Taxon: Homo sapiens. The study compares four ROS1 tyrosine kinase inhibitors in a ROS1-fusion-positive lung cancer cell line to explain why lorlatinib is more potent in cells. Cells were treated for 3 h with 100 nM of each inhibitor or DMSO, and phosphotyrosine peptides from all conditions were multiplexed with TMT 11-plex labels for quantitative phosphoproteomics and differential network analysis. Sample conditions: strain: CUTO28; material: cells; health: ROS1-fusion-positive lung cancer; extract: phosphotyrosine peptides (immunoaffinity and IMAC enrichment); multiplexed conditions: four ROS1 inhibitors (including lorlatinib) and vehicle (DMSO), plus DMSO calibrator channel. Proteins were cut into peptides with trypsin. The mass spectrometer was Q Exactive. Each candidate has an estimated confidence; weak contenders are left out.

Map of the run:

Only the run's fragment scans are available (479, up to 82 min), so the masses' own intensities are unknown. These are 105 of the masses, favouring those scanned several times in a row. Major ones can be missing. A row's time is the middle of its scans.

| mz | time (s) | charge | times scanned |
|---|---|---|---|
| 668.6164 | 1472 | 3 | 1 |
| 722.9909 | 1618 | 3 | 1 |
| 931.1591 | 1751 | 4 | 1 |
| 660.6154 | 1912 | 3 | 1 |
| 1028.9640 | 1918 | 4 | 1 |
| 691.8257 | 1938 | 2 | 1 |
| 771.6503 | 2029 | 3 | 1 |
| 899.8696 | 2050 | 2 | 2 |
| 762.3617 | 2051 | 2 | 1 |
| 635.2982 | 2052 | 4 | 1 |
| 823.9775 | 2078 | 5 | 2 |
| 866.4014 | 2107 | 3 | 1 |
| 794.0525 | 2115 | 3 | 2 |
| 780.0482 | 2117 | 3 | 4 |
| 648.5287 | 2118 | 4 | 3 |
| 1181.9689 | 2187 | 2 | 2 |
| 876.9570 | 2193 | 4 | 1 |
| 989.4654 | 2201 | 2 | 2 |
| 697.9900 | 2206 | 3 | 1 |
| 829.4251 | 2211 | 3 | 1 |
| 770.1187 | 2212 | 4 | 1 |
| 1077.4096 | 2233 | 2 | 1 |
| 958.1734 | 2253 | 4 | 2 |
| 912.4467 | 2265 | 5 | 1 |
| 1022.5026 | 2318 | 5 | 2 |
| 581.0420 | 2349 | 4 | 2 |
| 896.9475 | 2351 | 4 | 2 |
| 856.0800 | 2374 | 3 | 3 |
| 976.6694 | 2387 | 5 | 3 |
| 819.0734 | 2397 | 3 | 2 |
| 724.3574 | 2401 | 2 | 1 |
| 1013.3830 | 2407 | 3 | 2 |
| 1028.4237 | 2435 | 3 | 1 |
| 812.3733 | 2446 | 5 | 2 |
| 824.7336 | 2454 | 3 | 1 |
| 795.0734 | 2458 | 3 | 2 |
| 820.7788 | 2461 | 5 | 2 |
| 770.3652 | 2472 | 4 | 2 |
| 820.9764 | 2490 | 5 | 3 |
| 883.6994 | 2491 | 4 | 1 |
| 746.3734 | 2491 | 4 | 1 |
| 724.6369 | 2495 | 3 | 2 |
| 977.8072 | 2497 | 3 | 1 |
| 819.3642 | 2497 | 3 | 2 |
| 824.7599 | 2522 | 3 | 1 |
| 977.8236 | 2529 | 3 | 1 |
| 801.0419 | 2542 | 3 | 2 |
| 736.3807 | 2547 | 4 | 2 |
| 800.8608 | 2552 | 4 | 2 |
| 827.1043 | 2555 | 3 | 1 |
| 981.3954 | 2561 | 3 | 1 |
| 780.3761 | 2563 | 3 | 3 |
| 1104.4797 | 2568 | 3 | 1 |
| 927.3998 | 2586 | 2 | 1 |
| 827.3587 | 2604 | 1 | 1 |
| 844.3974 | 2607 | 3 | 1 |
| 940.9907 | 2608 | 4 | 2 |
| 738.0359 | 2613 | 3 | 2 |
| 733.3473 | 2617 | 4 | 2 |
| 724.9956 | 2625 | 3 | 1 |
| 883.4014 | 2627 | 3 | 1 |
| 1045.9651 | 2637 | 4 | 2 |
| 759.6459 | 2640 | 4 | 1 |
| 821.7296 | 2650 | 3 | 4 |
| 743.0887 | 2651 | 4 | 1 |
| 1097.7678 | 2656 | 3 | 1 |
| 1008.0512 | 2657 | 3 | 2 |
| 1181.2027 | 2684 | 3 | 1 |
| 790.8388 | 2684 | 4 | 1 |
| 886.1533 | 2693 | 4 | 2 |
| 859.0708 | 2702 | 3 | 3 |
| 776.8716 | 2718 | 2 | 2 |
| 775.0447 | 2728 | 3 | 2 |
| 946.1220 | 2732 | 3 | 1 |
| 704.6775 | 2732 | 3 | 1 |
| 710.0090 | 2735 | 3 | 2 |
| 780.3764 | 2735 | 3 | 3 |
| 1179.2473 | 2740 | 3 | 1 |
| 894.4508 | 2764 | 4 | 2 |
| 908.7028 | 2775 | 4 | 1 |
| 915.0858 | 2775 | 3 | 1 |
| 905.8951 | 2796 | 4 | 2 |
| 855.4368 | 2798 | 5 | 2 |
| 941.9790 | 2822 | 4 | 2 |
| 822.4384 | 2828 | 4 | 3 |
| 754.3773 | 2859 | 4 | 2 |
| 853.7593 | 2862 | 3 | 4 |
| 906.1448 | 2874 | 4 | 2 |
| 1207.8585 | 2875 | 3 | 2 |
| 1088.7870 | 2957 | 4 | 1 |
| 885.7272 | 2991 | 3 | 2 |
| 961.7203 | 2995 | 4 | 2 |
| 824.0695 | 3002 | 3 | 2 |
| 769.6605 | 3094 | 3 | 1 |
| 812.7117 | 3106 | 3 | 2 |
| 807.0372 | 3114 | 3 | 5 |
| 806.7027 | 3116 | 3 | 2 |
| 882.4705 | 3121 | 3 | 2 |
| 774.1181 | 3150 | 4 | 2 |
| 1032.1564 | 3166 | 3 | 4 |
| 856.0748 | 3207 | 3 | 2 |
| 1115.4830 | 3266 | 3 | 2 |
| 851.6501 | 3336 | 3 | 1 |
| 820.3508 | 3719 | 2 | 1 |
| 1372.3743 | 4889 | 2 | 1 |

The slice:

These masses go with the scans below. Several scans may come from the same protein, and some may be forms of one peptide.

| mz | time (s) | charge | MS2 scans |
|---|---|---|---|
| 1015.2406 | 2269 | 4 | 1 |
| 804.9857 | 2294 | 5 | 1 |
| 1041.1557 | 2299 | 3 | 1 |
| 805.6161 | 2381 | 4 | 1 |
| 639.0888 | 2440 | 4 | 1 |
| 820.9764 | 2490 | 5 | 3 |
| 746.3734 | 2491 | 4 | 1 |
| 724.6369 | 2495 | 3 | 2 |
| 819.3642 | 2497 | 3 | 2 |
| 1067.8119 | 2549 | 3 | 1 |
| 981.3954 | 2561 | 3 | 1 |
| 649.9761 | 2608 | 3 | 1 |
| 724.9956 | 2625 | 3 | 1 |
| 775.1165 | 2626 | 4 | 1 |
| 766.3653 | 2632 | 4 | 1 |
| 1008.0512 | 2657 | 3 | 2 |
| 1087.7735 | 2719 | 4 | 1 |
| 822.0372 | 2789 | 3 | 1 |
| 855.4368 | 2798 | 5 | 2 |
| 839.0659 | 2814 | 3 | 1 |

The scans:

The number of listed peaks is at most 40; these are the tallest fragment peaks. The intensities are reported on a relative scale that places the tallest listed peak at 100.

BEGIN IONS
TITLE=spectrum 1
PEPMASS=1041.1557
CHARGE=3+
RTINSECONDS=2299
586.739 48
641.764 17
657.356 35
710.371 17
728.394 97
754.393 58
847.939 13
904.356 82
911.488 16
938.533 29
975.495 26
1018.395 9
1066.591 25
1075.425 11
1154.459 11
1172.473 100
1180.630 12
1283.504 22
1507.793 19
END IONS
Ion assignments: 586.74 [y10^2] | 641.76 [y11-H2O^2] | 657.36 [b5] | 710.37 [b6-H2O] | 728.39 [b6] | 904.36 [y7] | 938.53 [b8] | 1018.40 [y8] | 1066.59 [b9] | 1075.43 [y9] | 1154.46 [y10-H2O] | 1172.47 [y10] | 1180.63 [b10] | 1283.50 [y11-NH3] | 1507.79 [b13]
Peptide matches: {"(+229.16)-GNQGAAPIQNQQAWQQPGNPY(+79.97)SSSQR": "90%"}
Source protein: Cysteine-rich tail protein 1 (CYSRT1, A8MQ03)

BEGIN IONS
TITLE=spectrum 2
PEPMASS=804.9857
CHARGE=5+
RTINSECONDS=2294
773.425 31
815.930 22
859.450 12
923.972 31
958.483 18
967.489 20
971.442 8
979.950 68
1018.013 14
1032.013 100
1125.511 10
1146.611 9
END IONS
Ion assignments: 773.43 [b5] | 815.93 [b13^2] | 859.45 [b14^2] | 923.97 [b15^2] | 958.48 [b16-H2O^2] | 967.49 [b16^2] | 971.44 [y15-NH3^2] | 979.95 [y15^2] | 1032.01 [b17^2] | 1146.61 [y9]
Peptide matches: {"(+229.16)-LATEEPPPRSPPESESEPY(+79.97)TFSHPNNGDVSSK(+229.16)": "55%", "anything else": "45%"}
Source protein: CUB domain-containing protein 1 (CDCP1, Q9H5V8), if the peptide is right

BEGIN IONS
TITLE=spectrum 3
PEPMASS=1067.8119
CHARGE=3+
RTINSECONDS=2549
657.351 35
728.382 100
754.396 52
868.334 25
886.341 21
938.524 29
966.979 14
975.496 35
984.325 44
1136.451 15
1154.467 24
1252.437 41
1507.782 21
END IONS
Ion assignments: 657.35 [b5] | 728.38 [b6] | 886.34 [y7-H3PO4] | 938.52 [b8] | 984.33 [y7] | 1154.47 [y10-H3PO4] | 1252.44 [y10] | 1507.78 [b13]
Peptide matches: {"(+229.16)-GNQGAAPIQNQQAWQQPGNPY(+79.97)SS(+79.97)SQR": "15%", "(+229.16)-GNQGAAPIQNQQAWQQPGNPY(+79.97)S(+79.97)SSQR": "15%", "(+229.16)-GNQGAAPIQNQQAWQQPGNPY(+79.97)SSS(+79.97)QR": "15%", "(+229.16)-GNQGAAPIQNQQAWQQPGNPYS(+79.97)S(+79.97)SQR": "5%", "anything else": "50%"}
The fragments leave the site open.
Source protein: Cysteine-rich tail protein 1 (CYSRT1, A8MQ03), if the peptide is right

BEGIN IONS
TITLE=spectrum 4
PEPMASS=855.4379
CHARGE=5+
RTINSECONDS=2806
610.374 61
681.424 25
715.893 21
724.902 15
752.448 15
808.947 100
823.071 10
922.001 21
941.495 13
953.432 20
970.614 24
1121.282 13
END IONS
Ion assignments: 610.37 [y3] | 681.42 [y4] | 715.89 [b9-H2O^2] | 724.90 [b9^2] | 752.45 [y5] | 808.95 [b11^2] | 970.61 [b5-H3PO4]
Peptide matches: {"(+229.16)-AK(+229.16)TQT(+79.97)PPVSPAPQPTEERLPSSPVY(+79.97)EDAASFK(+229.16)": "20%", "(+229.16)-AK(+229.16)TQT(+79.97)PPVSPAPQPTEERLPSS(+79.97)PVYEDAASFK(+229.16)": "10%", "(+229.16)-AK(+229.16)TQTPPVS(+79.97)PAPQPTEERLPSSPVY(+79.97)EDAASFK(+229.16)": "10%", "(+229.16)-AK(+229.16)T(+79.97)QTPPVSPAPQPTEERLPSSPVY(+79.97)EDAASFK(+229.16)": "5%", "anything else": "55%"}
The fragments leave the site open.
Source protein: Src substrate cortactin (CTTN, Q14247), if the peptide is right

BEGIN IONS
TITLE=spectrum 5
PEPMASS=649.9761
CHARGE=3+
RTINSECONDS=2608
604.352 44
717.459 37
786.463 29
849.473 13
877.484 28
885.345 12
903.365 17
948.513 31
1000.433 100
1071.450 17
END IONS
Ion assignments: 604.35 [b4] | 885.35 [y6-H2O] | 903.37 [y6] | 948.51 [b7] | 1000.43 [y7] | 1071.45 [y8]
Peptide matches: {"(+229.16)-SVTSLC(+57.02)APEY(+79.97)ENIR": "90%"}
Source protein: FYVE, RhoGEF and PH domain-containing protein 6 (FGD6, Q6ZV73)

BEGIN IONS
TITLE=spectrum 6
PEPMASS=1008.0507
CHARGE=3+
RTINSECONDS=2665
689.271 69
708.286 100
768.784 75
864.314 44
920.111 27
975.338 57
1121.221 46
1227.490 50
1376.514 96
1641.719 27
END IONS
Ion assignments: 768.78 [y12^2] | 975.34 [y7-NH3] | 1227.49 [b11] | 1376.51 [y11]
Peptide matches: {"(+229.16)-DGGGPGGDY(+79.97)AAMGAC(+57.02)PASEQGY(+79.97)EEMR": "60%", "anything else": "40%"}
Source protein: Receptor tyrosine-protein kinase erbB-3 (ERBB3, P21860), if the peptide is right

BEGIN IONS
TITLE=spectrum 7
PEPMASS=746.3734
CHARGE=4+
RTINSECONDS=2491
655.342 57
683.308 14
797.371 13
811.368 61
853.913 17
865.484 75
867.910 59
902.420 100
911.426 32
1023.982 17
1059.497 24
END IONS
Ion assignments: 683.31 [b6^2] | 811.37 [b8^2] | 867.91 [b9^2] | 902.42 [b10-H2O^2] | 911.43 [b10^2] | 1023.98 [b13^2] | 1059.50 [b14^2]
Peptide matches: {"(+229.16)-MK(+229.16)DC(+57.02)EY(+79.97)QQISPGAAPLPASPGAR": "90%"}
Source protein: Palmitoyltransferase ZDHHC18 (ZDHHC18, Q9NUE0)

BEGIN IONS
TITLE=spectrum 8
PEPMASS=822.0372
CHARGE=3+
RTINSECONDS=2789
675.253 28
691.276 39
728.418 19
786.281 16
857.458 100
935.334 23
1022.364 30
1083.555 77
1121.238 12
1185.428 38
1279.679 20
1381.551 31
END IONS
Ion assignments: 675.25 [y5] | 691.28 [y11^2] | 728.42 [b6] | 786.28 [y6-H2O] | 857.46 [b7] | 935.33 [y7] | 1022.36 [y8] | 1083.56 [b9] | 1185.43 [y9] | 1279.68 [b11] | 1381.55 [y11]
Peptide matches: {"(+229.16)-GPVSGTEPEPVYSMEAADY(+79.97)R": "90%"}
Source protein: Src substrate cortactin (CTTN, Q14247)

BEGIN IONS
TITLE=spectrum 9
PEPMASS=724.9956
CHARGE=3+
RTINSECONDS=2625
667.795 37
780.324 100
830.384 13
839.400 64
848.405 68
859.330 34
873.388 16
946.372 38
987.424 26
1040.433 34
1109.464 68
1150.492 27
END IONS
Ion assignments: 667.80 [y10^2] | 839.40 [b5] | 873.39 [y6] | 987.42 [y7] | 1150.49 [y8]
Peptide matches: {"(+229.16)-NYMSNPSYNY(+79.97)EIVNR": "90%"}
Source protein: Cytoplasmic dynein 1 heavy chain 1 (DYNC1H1, Q14204)

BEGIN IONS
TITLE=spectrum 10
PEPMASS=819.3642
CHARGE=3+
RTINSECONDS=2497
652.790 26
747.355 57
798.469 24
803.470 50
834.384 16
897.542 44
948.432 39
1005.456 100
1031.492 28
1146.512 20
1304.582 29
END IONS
Ion assignments: 747.36 [y7] | 834.38 [y8] | 948.43 [y10] | 1005.46 [y11] | 1304.58 [b11]
Peptide matches: {"(+229.16)-LQSSSASY(+79.97)GGGFGGGSC(+57.02)QLGGGR": "40%", "(+229.16)-LQSSS(+79.97)ASYGGGFGGGSC(+57.02)QLGGGR": "5%", "(+229.16)-LQS(+79.97)SSASYGGGFGGGSC(+57.02)QLGGGR": "5%", "anything else": "50%"}
The fragments leave the site open.
Source protein: Keratin, type I cytoskeletal 13 (KRT13, P13646) (or a close relative), a common contaminant, if the peptide is right

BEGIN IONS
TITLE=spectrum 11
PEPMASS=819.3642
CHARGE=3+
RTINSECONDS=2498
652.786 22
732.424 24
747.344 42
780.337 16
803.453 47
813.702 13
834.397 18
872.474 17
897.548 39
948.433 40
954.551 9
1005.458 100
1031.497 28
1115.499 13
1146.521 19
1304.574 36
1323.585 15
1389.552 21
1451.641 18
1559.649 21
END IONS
Ion assignments: 803.45 [b6] | 813.70 [parent-NH3^3] | 834.40 [y8] | 872.47 [b7-H2O] | 948.43 [y10] | 1005.46 [y11] | 1115.50 [b8-H2O] | 1304.57 [b11] | 1323.59 [y15] | 1451.64 [b12]
Peptide matches: {"(+229.16)-LQSSSASY(+79.97)GGGFGGGSC(+57.02)QLGGGR": "70%", "(+229.16)-LQSSSAS(+79.97)YGGGFGGGSC(+57.02)QLGGGR": "10%", "anything else": "20%"}
The fragments leave the site open.
Source protein: Keratin, type I cytoskeletal 13 (KRT13, P13646) (or a close relative), a common contaminant, if the peptide is right

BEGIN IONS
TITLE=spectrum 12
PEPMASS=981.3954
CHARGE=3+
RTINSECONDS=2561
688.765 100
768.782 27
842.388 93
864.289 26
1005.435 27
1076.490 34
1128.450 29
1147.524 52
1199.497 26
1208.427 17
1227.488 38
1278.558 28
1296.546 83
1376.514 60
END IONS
Ion assignments: 688.77 [y11^2] | 768.78 [y12^2] | 842.39 [b8] | 864.29 [y6] | 1005.44 [b9] | 1076.49 [b10] | 1147.52 [b11] | 1208.43 [y9] | 1278.56 [b12] | 1376.51 [y11]
Peptide matches: {"(+229.16)-DGGGPGGDYAAMGAC(+57.02)PASEQGY(+79.97)EEMR": "90%"}
Source protein: Receptor tyrosine-protein kinase erbB-3 (ERBB3, P21860)

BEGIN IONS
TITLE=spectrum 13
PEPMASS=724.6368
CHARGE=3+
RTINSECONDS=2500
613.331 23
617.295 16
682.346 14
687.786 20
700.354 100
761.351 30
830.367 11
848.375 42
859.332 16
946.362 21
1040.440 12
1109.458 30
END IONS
Ion assignments: 617.30 [y7-H3PO4] | 682.35 [b4-H2O] | 687.79 [y14-H3PO4^2] | 700.35 [b4] | 761.35 [y9-H3PO4] | 848.38 [y10-H3PO4] | 859.33 [y9] | 946.36 [y10] | 1040.44 [b6] | 1109.46 [b7-H2O]
Peptide matches: {"(+229.16)-GYYSPY(+79.97)SVSGSGST(+79.97)AGSR": "25%", "(+229.16)-GYYSPY(+79.97)SVSGSGSTAGS(+79.97)R": "25%", "(+229.16)-GYYSPY(+79.97)SVSGSGS(+79.97)TAGSR": "20%", "anything else": "30%"}
The fragments leave the site open.
Source protein: Plectin (PLEC, Q15149), if the peptide is right

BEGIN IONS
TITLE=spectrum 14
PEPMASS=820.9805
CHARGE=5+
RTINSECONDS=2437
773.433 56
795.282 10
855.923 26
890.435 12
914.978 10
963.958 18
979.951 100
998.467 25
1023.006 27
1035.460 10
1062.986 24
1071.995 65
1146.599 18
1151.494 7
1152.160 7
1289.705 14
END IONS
Ion assignments: 773.43 [b5] | 855.92 [b13^2] | 890.44 [b14-H2O^2] | 914.98 [b15-H3PO4^2] | 963.96 [b15^2] | 979.95 [y15^2] | 998.47 [b16-H2O^2] | 1023.01 [b17-H3PO4^2] | 1035.46 [y16-H2O^2] | 1062.99 [b17-H2O^2] | 1072.00 [b17^2] | 1146.60 [y9] | 1151.49 [b28^3] | 1289.71 [b10-H3PO4]
Peptide matches: {"(+229.16)-LATEEPPPRS(+79.97)PPESESEPY(+79.97)TFSHPNNGDVSSK(+229.16)": "55%", "anything else": "45%"}
Source protein: CUB domain-containing protein 1 (CDCP1, Q9H5V8), if the peptide is right

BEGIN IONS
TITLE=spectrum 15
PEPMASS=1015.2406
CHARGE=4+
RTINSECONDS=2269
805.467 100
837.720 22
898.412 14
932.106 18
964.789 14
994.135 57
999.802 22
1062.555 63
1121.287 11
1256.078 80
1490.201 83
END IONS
Ion assignments: 805.47 [y6] | 837.72 [b20^3] | 1062.56 [y8] | 1256.08 [b20^2] | 1490.20 [b25-NH3^2]
Peptide matches: {"(+229.16)-Y(+79.97)RPENTPEPVSTSVSHYGAEPTTVSPC(+57.02)PSSSAK(+229.16)": "25%", "(+229.16)-YRPENTPEPVSTSVSHY(+79.97)GAEPTTVSPC(+57.02)PSSSAK(+229.16)": "20%", "(+229.16)-YRPENT(+79.97)PEPVSTSVSHYGAEPTTVSPC(+57.02)PSSSAK(+229.16)": "5%", "anything else": "50%"}
The fragments leave the site open.
Source protein: Tyrosine-protein kinase Yes (YES1, P07947), if the peptide is right

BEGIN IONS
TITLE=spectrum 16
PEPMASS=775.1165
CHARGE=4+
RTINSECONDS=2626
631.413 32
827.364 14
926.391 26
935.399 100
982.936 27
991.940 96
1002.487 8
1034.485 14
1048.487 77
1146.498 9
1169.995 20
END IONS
Ion assignments: 827.36 [b11^2] | 926.39 [b13-H2O^2] | 935.40 [b13^2] | 982.94 [b14-H2O^2] | 991.94 [b14^2] | 1002.49 [y6] | 1048.49 [b15^2] | 1146.50 [b7] | 1170.00 [b16^2]
Peptide matches: {"(+229.16)-NTDY(+79.97)TELHQQNTDLIY(+79.97)QTGPK(+229.16)": "90%"}
Source protein: Golgin subfamily A member 5 (GOLGA5, Q8TBA6)

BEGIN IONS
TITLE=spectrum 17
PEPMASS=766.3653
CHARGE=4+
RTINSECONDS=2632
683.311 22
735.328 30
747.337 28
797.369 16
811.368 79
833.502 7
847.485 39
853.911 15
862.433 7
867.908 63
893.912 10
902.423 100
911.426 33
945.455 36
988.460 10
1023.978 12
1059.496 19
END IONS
Against scan 7, the neutral mass is about 79.97 Da heavier. Recurring here: that scan's b6^2, b8^2, b9^2, b10^2, b13^2 and b14^2.
Ion assignments: 683.31 [b6^2] | 735.33 [y7] | 747.34 [b7^2] | 811.37 [b8^2] | 833.50 [b3] | 847.49 [y9-H3PO4] | 867.91 [b9^2] | 902.42 [b10-H2O^2] | 911.43 [b10^2] | 945.46 [y9] | 988.46 [b12^2] | 1023.98 [b13^2] | 1059.50 [b14^2]
Peptide matches: {"(+229.16)-MK(+229.16)DC(+57.02)EY(+79.97)QQISPGAAPLPAS(+79.97)PGAR": "90%"}
Source protein: Palmitoyltransferase ZDHHC18 (ZDHHC18, Q9NUE0)

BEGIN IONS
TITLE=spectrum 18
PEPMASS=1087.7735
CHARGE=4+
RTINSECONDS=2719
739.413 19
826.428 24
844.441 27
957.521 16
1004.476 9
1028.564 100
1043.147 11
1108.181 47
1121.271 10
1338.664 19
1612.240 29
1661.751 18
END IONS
Ion assignments: 739.41 [y6] | 826.43 [b7-H2O] | 844.44 [b7] | 957.52 [b8] | 1028.56 [b9] | 1338.66 [y12] | 1612.24 [y29^2]
Peptide matches: {"(+229.16)-TGPSGQSLAPPPPPY(+79.97)RQPPGVPNGPSS(+79.97)PTNESAPELPQR": "40%", "(+229.16)-TGPSGQSLAPPPPPYRQPPGVPNGPS(+79.97)S(+79.97)PTNESAPELPQR": "10%", "(+229.16)-TGPSGQSLAPPPPPY(+79.97)RQPPGVPNGPS(+79.97)SPTNESAPELPQR": "10%", "anything else": "40%"}
The fragments leave the site open.
Source protein: WAS/WASL-interacting protein family member 2 (WIPF2, Q8TF74), if the peptide is right

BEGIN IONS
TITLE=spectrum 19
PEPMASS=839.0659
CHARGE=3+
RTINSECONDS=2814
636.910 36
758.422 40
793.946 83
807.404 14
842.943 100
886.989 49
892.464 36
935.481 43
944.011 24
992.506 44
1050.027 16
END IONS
Ion assignments: 636.91 [y8-H3PO4^2] | 758.42 [y9-H3PO4^2] | 793.95 [y10-H3PO4^2] | 807.40 [y9^2] | 842.94 [y10^2] | 886.99 [y12-H3PO4^2] | 892.46 [y11^2] | 944.01 [y13-H3PO4^2] | 1050.03 [y14^2]
Peptide matches: {"(+42.01)-GDMANNSVAY(+79.97)SGVK(+229.16)NS(+79.97)LK(+229.16)": "65%", "(+42.01)-GDMANNSVAY(+79.97)S(+79.97)GVK(+229.16)NSLK(+229.16)": "15%", "(+42.01)-GDMANNSVAYS(+79.97)GVK(+229.16)NS(+79.97)LK(+229.16)": "10%"}
The fragments leave the site open.
Source protein: Plasma membrane calcium-transporting ATPase 1 (ATP2B1, P20020)

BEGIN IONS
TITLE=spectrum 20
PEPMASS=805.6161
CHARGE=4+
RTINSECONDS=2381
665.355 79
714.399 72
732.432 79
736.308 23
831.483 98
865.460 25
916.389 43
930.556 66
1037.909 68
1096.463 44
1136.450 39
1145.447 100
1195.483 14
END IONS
Ion assignments: 665.36 [y5] | 714.40 [b5-H2O] | 736.31 [y11-H2O^2] | 831.48 [b6] | 865.46 [y7] | 916.39 [y14^2] | 930.56 [b7] | 1037.91 [y15^2] | 1136.45 [y17-H2O^2] | 1145.45 [y17^2]
Peptide matches: {"(+229.16)-QSSVTVVSQY(+79.97)DNLEDY(+79.97)HSLPQHQR": "90%"}
Source protein: Rho GTPase-activating protein 32 (ARHGAP32, A7KAX9)

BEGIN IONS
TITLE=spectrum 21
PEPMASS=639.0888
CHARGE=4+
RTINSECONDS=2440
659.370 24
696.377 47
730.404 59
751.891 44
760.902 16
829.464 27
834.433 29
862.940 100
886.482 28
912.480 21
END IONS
Ion assignments: 659.37 [b4] | 696.38 [y7^2] | 730.40 [b5] | 751.89 [y8-H2O^2] | 760.90 [y8^2] | 829.46 [b6] | 834.43 [y9^2] | 862.94 [y10^2] | 886.48 [b7] | 912.48 [y11^2]
Peptide matches: {"(+229.16)-VDQSAVGFEY(+79.97)QGK(+229.16)TEK(+229.16)": "90%"}
Source protein: Src substrate cortactin (CTTN, Q14247)

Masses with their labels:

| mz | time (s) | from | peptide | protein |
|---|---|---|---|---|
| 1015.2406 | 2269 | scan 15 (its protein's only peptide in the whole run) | (+229.16)-Y(+79.97)RPENTPEPVSTSVSHYGAEPTTVSPC(+57.02)PSSSAK(+229.16) (only a guess) | YES1, if the peptide is right (rests on one peptide) |
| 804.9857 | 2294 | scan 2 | (+229.16)-LATEEPPPRSPPESESEPY(+79.97)TFSHPNNGDVSSK(+229.16) (uncertain) | CDCP1, if the peptide is right |
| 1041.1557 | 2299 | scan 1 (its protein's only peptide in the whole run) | (+229.16)-GNQGAAPIQNQQAWQQPGNPY(+79.97)SSSQR | CYSRT1 (rests on one peptide) |
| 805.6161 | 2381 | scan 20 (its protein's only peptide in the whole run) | (+229.16)-QSSVTVVSQY(+79.97)DNLEDY(+79.97)HSLPQHQR | ARHGAP32 (rests on one peptide) |
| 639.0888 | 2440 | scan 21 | (+229.16)-VDQSAVGFEY(+79.97)QGK(+229.16)TEK(+229.16) | CTTN |
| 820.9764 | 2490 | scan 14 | (+229.16)-LATEEPPPRS(+79.97)PPESESEPY(+79.97)TFSHPNNGDVSSK(+229.16) (uncertain) | CDCP1, if the peptide is right |
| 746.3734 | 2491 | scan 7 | (+229.16)-MK(+229.16)DC(+57.02)EY(+79.97)QQISPGAAPLPASPGAR | ZDHHC18 |
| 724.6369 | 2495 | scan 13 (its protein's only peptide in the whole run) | (+229.16)-GYYSPY(+79.97)SVSGSGST(+79.97)AGSR (only a guess) | PLEC, if the peptide is right (rests on one peptide) |
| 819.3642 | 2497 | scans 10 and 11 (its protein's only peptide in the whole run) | (+229.16)-LQSSSASY(+79.97)GGGFGGGSC(+57.02)QLGGGR (uncertain) | KRT13 (or a close relative), a contaminant, if the peptide is right (rests on one peptide) |
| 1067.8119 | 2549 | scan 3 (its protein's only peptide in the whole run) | (+229.16)-GNQGAAPIQNQQAWQQPGNPY(+79.97)SS(+79.97)SQR (only a guess) | CYSRT1, if the peptide is right (rests on one peptide) |
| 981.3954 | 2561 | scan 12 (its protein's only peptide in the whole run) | (+229.16)-DGGGPGGDYAAMGAC(+57.02)PASEQGY(+79.97)EEMR | ERBB3 (rests on one peptide) |
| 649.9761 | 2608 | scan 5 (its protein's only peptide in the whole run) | (+229.16)-SVTSLC(+57.02)APEY(+79.97)ENIR | FGD6 (rests on one peptide) |
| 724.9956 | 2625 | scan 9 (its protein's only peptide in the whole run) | (+229.16)-NYMSNPSYNY(+79.97)EIVNR | DYNC1H1 (rests on one peptide) |
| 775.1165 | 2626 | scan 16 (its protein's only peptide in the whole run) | (+229.16)-NTDY(+79.97)TELHQQNTDLIY(+79.97)QTGPK(+229.16) | GOLGA5 (rests on one peptide) |
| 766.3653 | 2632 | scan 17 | (+229.16)-MK(+229.16)DC(+57.02)EY(+79.97)QQISPGAAPLPAS(+79.97)PGAR | ZDHHC18 |
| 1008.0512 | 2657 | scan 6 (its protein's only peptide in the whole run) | (+229.16)-DGGGPGGDY(+79.97)AAMGAC(+57.02)PASEQGY(+79.97)EEMR (uncertain) | ERBB3, if the peptide is right (rests on one peptide) |
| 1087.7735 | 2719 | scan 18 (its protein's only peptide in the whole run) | (+229.16)-TGPSGQSLAPPPPPY(+79.97)RQPPGVPNGPSS(+79.97)PTNESAPELPQR (only a guess) | WIPF2, if the peptide is right (rests on one peptide) |
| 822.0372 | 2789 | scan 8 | (+229.16)-GPVSGTEPEPVYSMEAADY(+79.97)R | CTTN |
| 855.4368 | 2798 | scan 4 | (+229.16)-AK(+229.16)TQT(+79.97)PPVSPAPQPTEERLPSSPVY(+79.97)EDAASFK(+229.16) (only a guess) | CTTN, if the peptide is right |
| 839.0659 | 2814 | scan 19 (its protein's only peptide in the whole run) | (+42.01)-GDMANNSVAY(+79.97)SGVK(+229.16)NS(+79.97)LK(+229.16) (site uncertain) | ATP2B1 (rests on one peptide) |

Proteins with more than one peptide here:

- Scans 8 and 21: 2 peptides of Src substrate cortactin (CTTN, Q14247). These scans cover residues 132-147 and 435-454 of its 550 residues. Scan 4 may belong here too.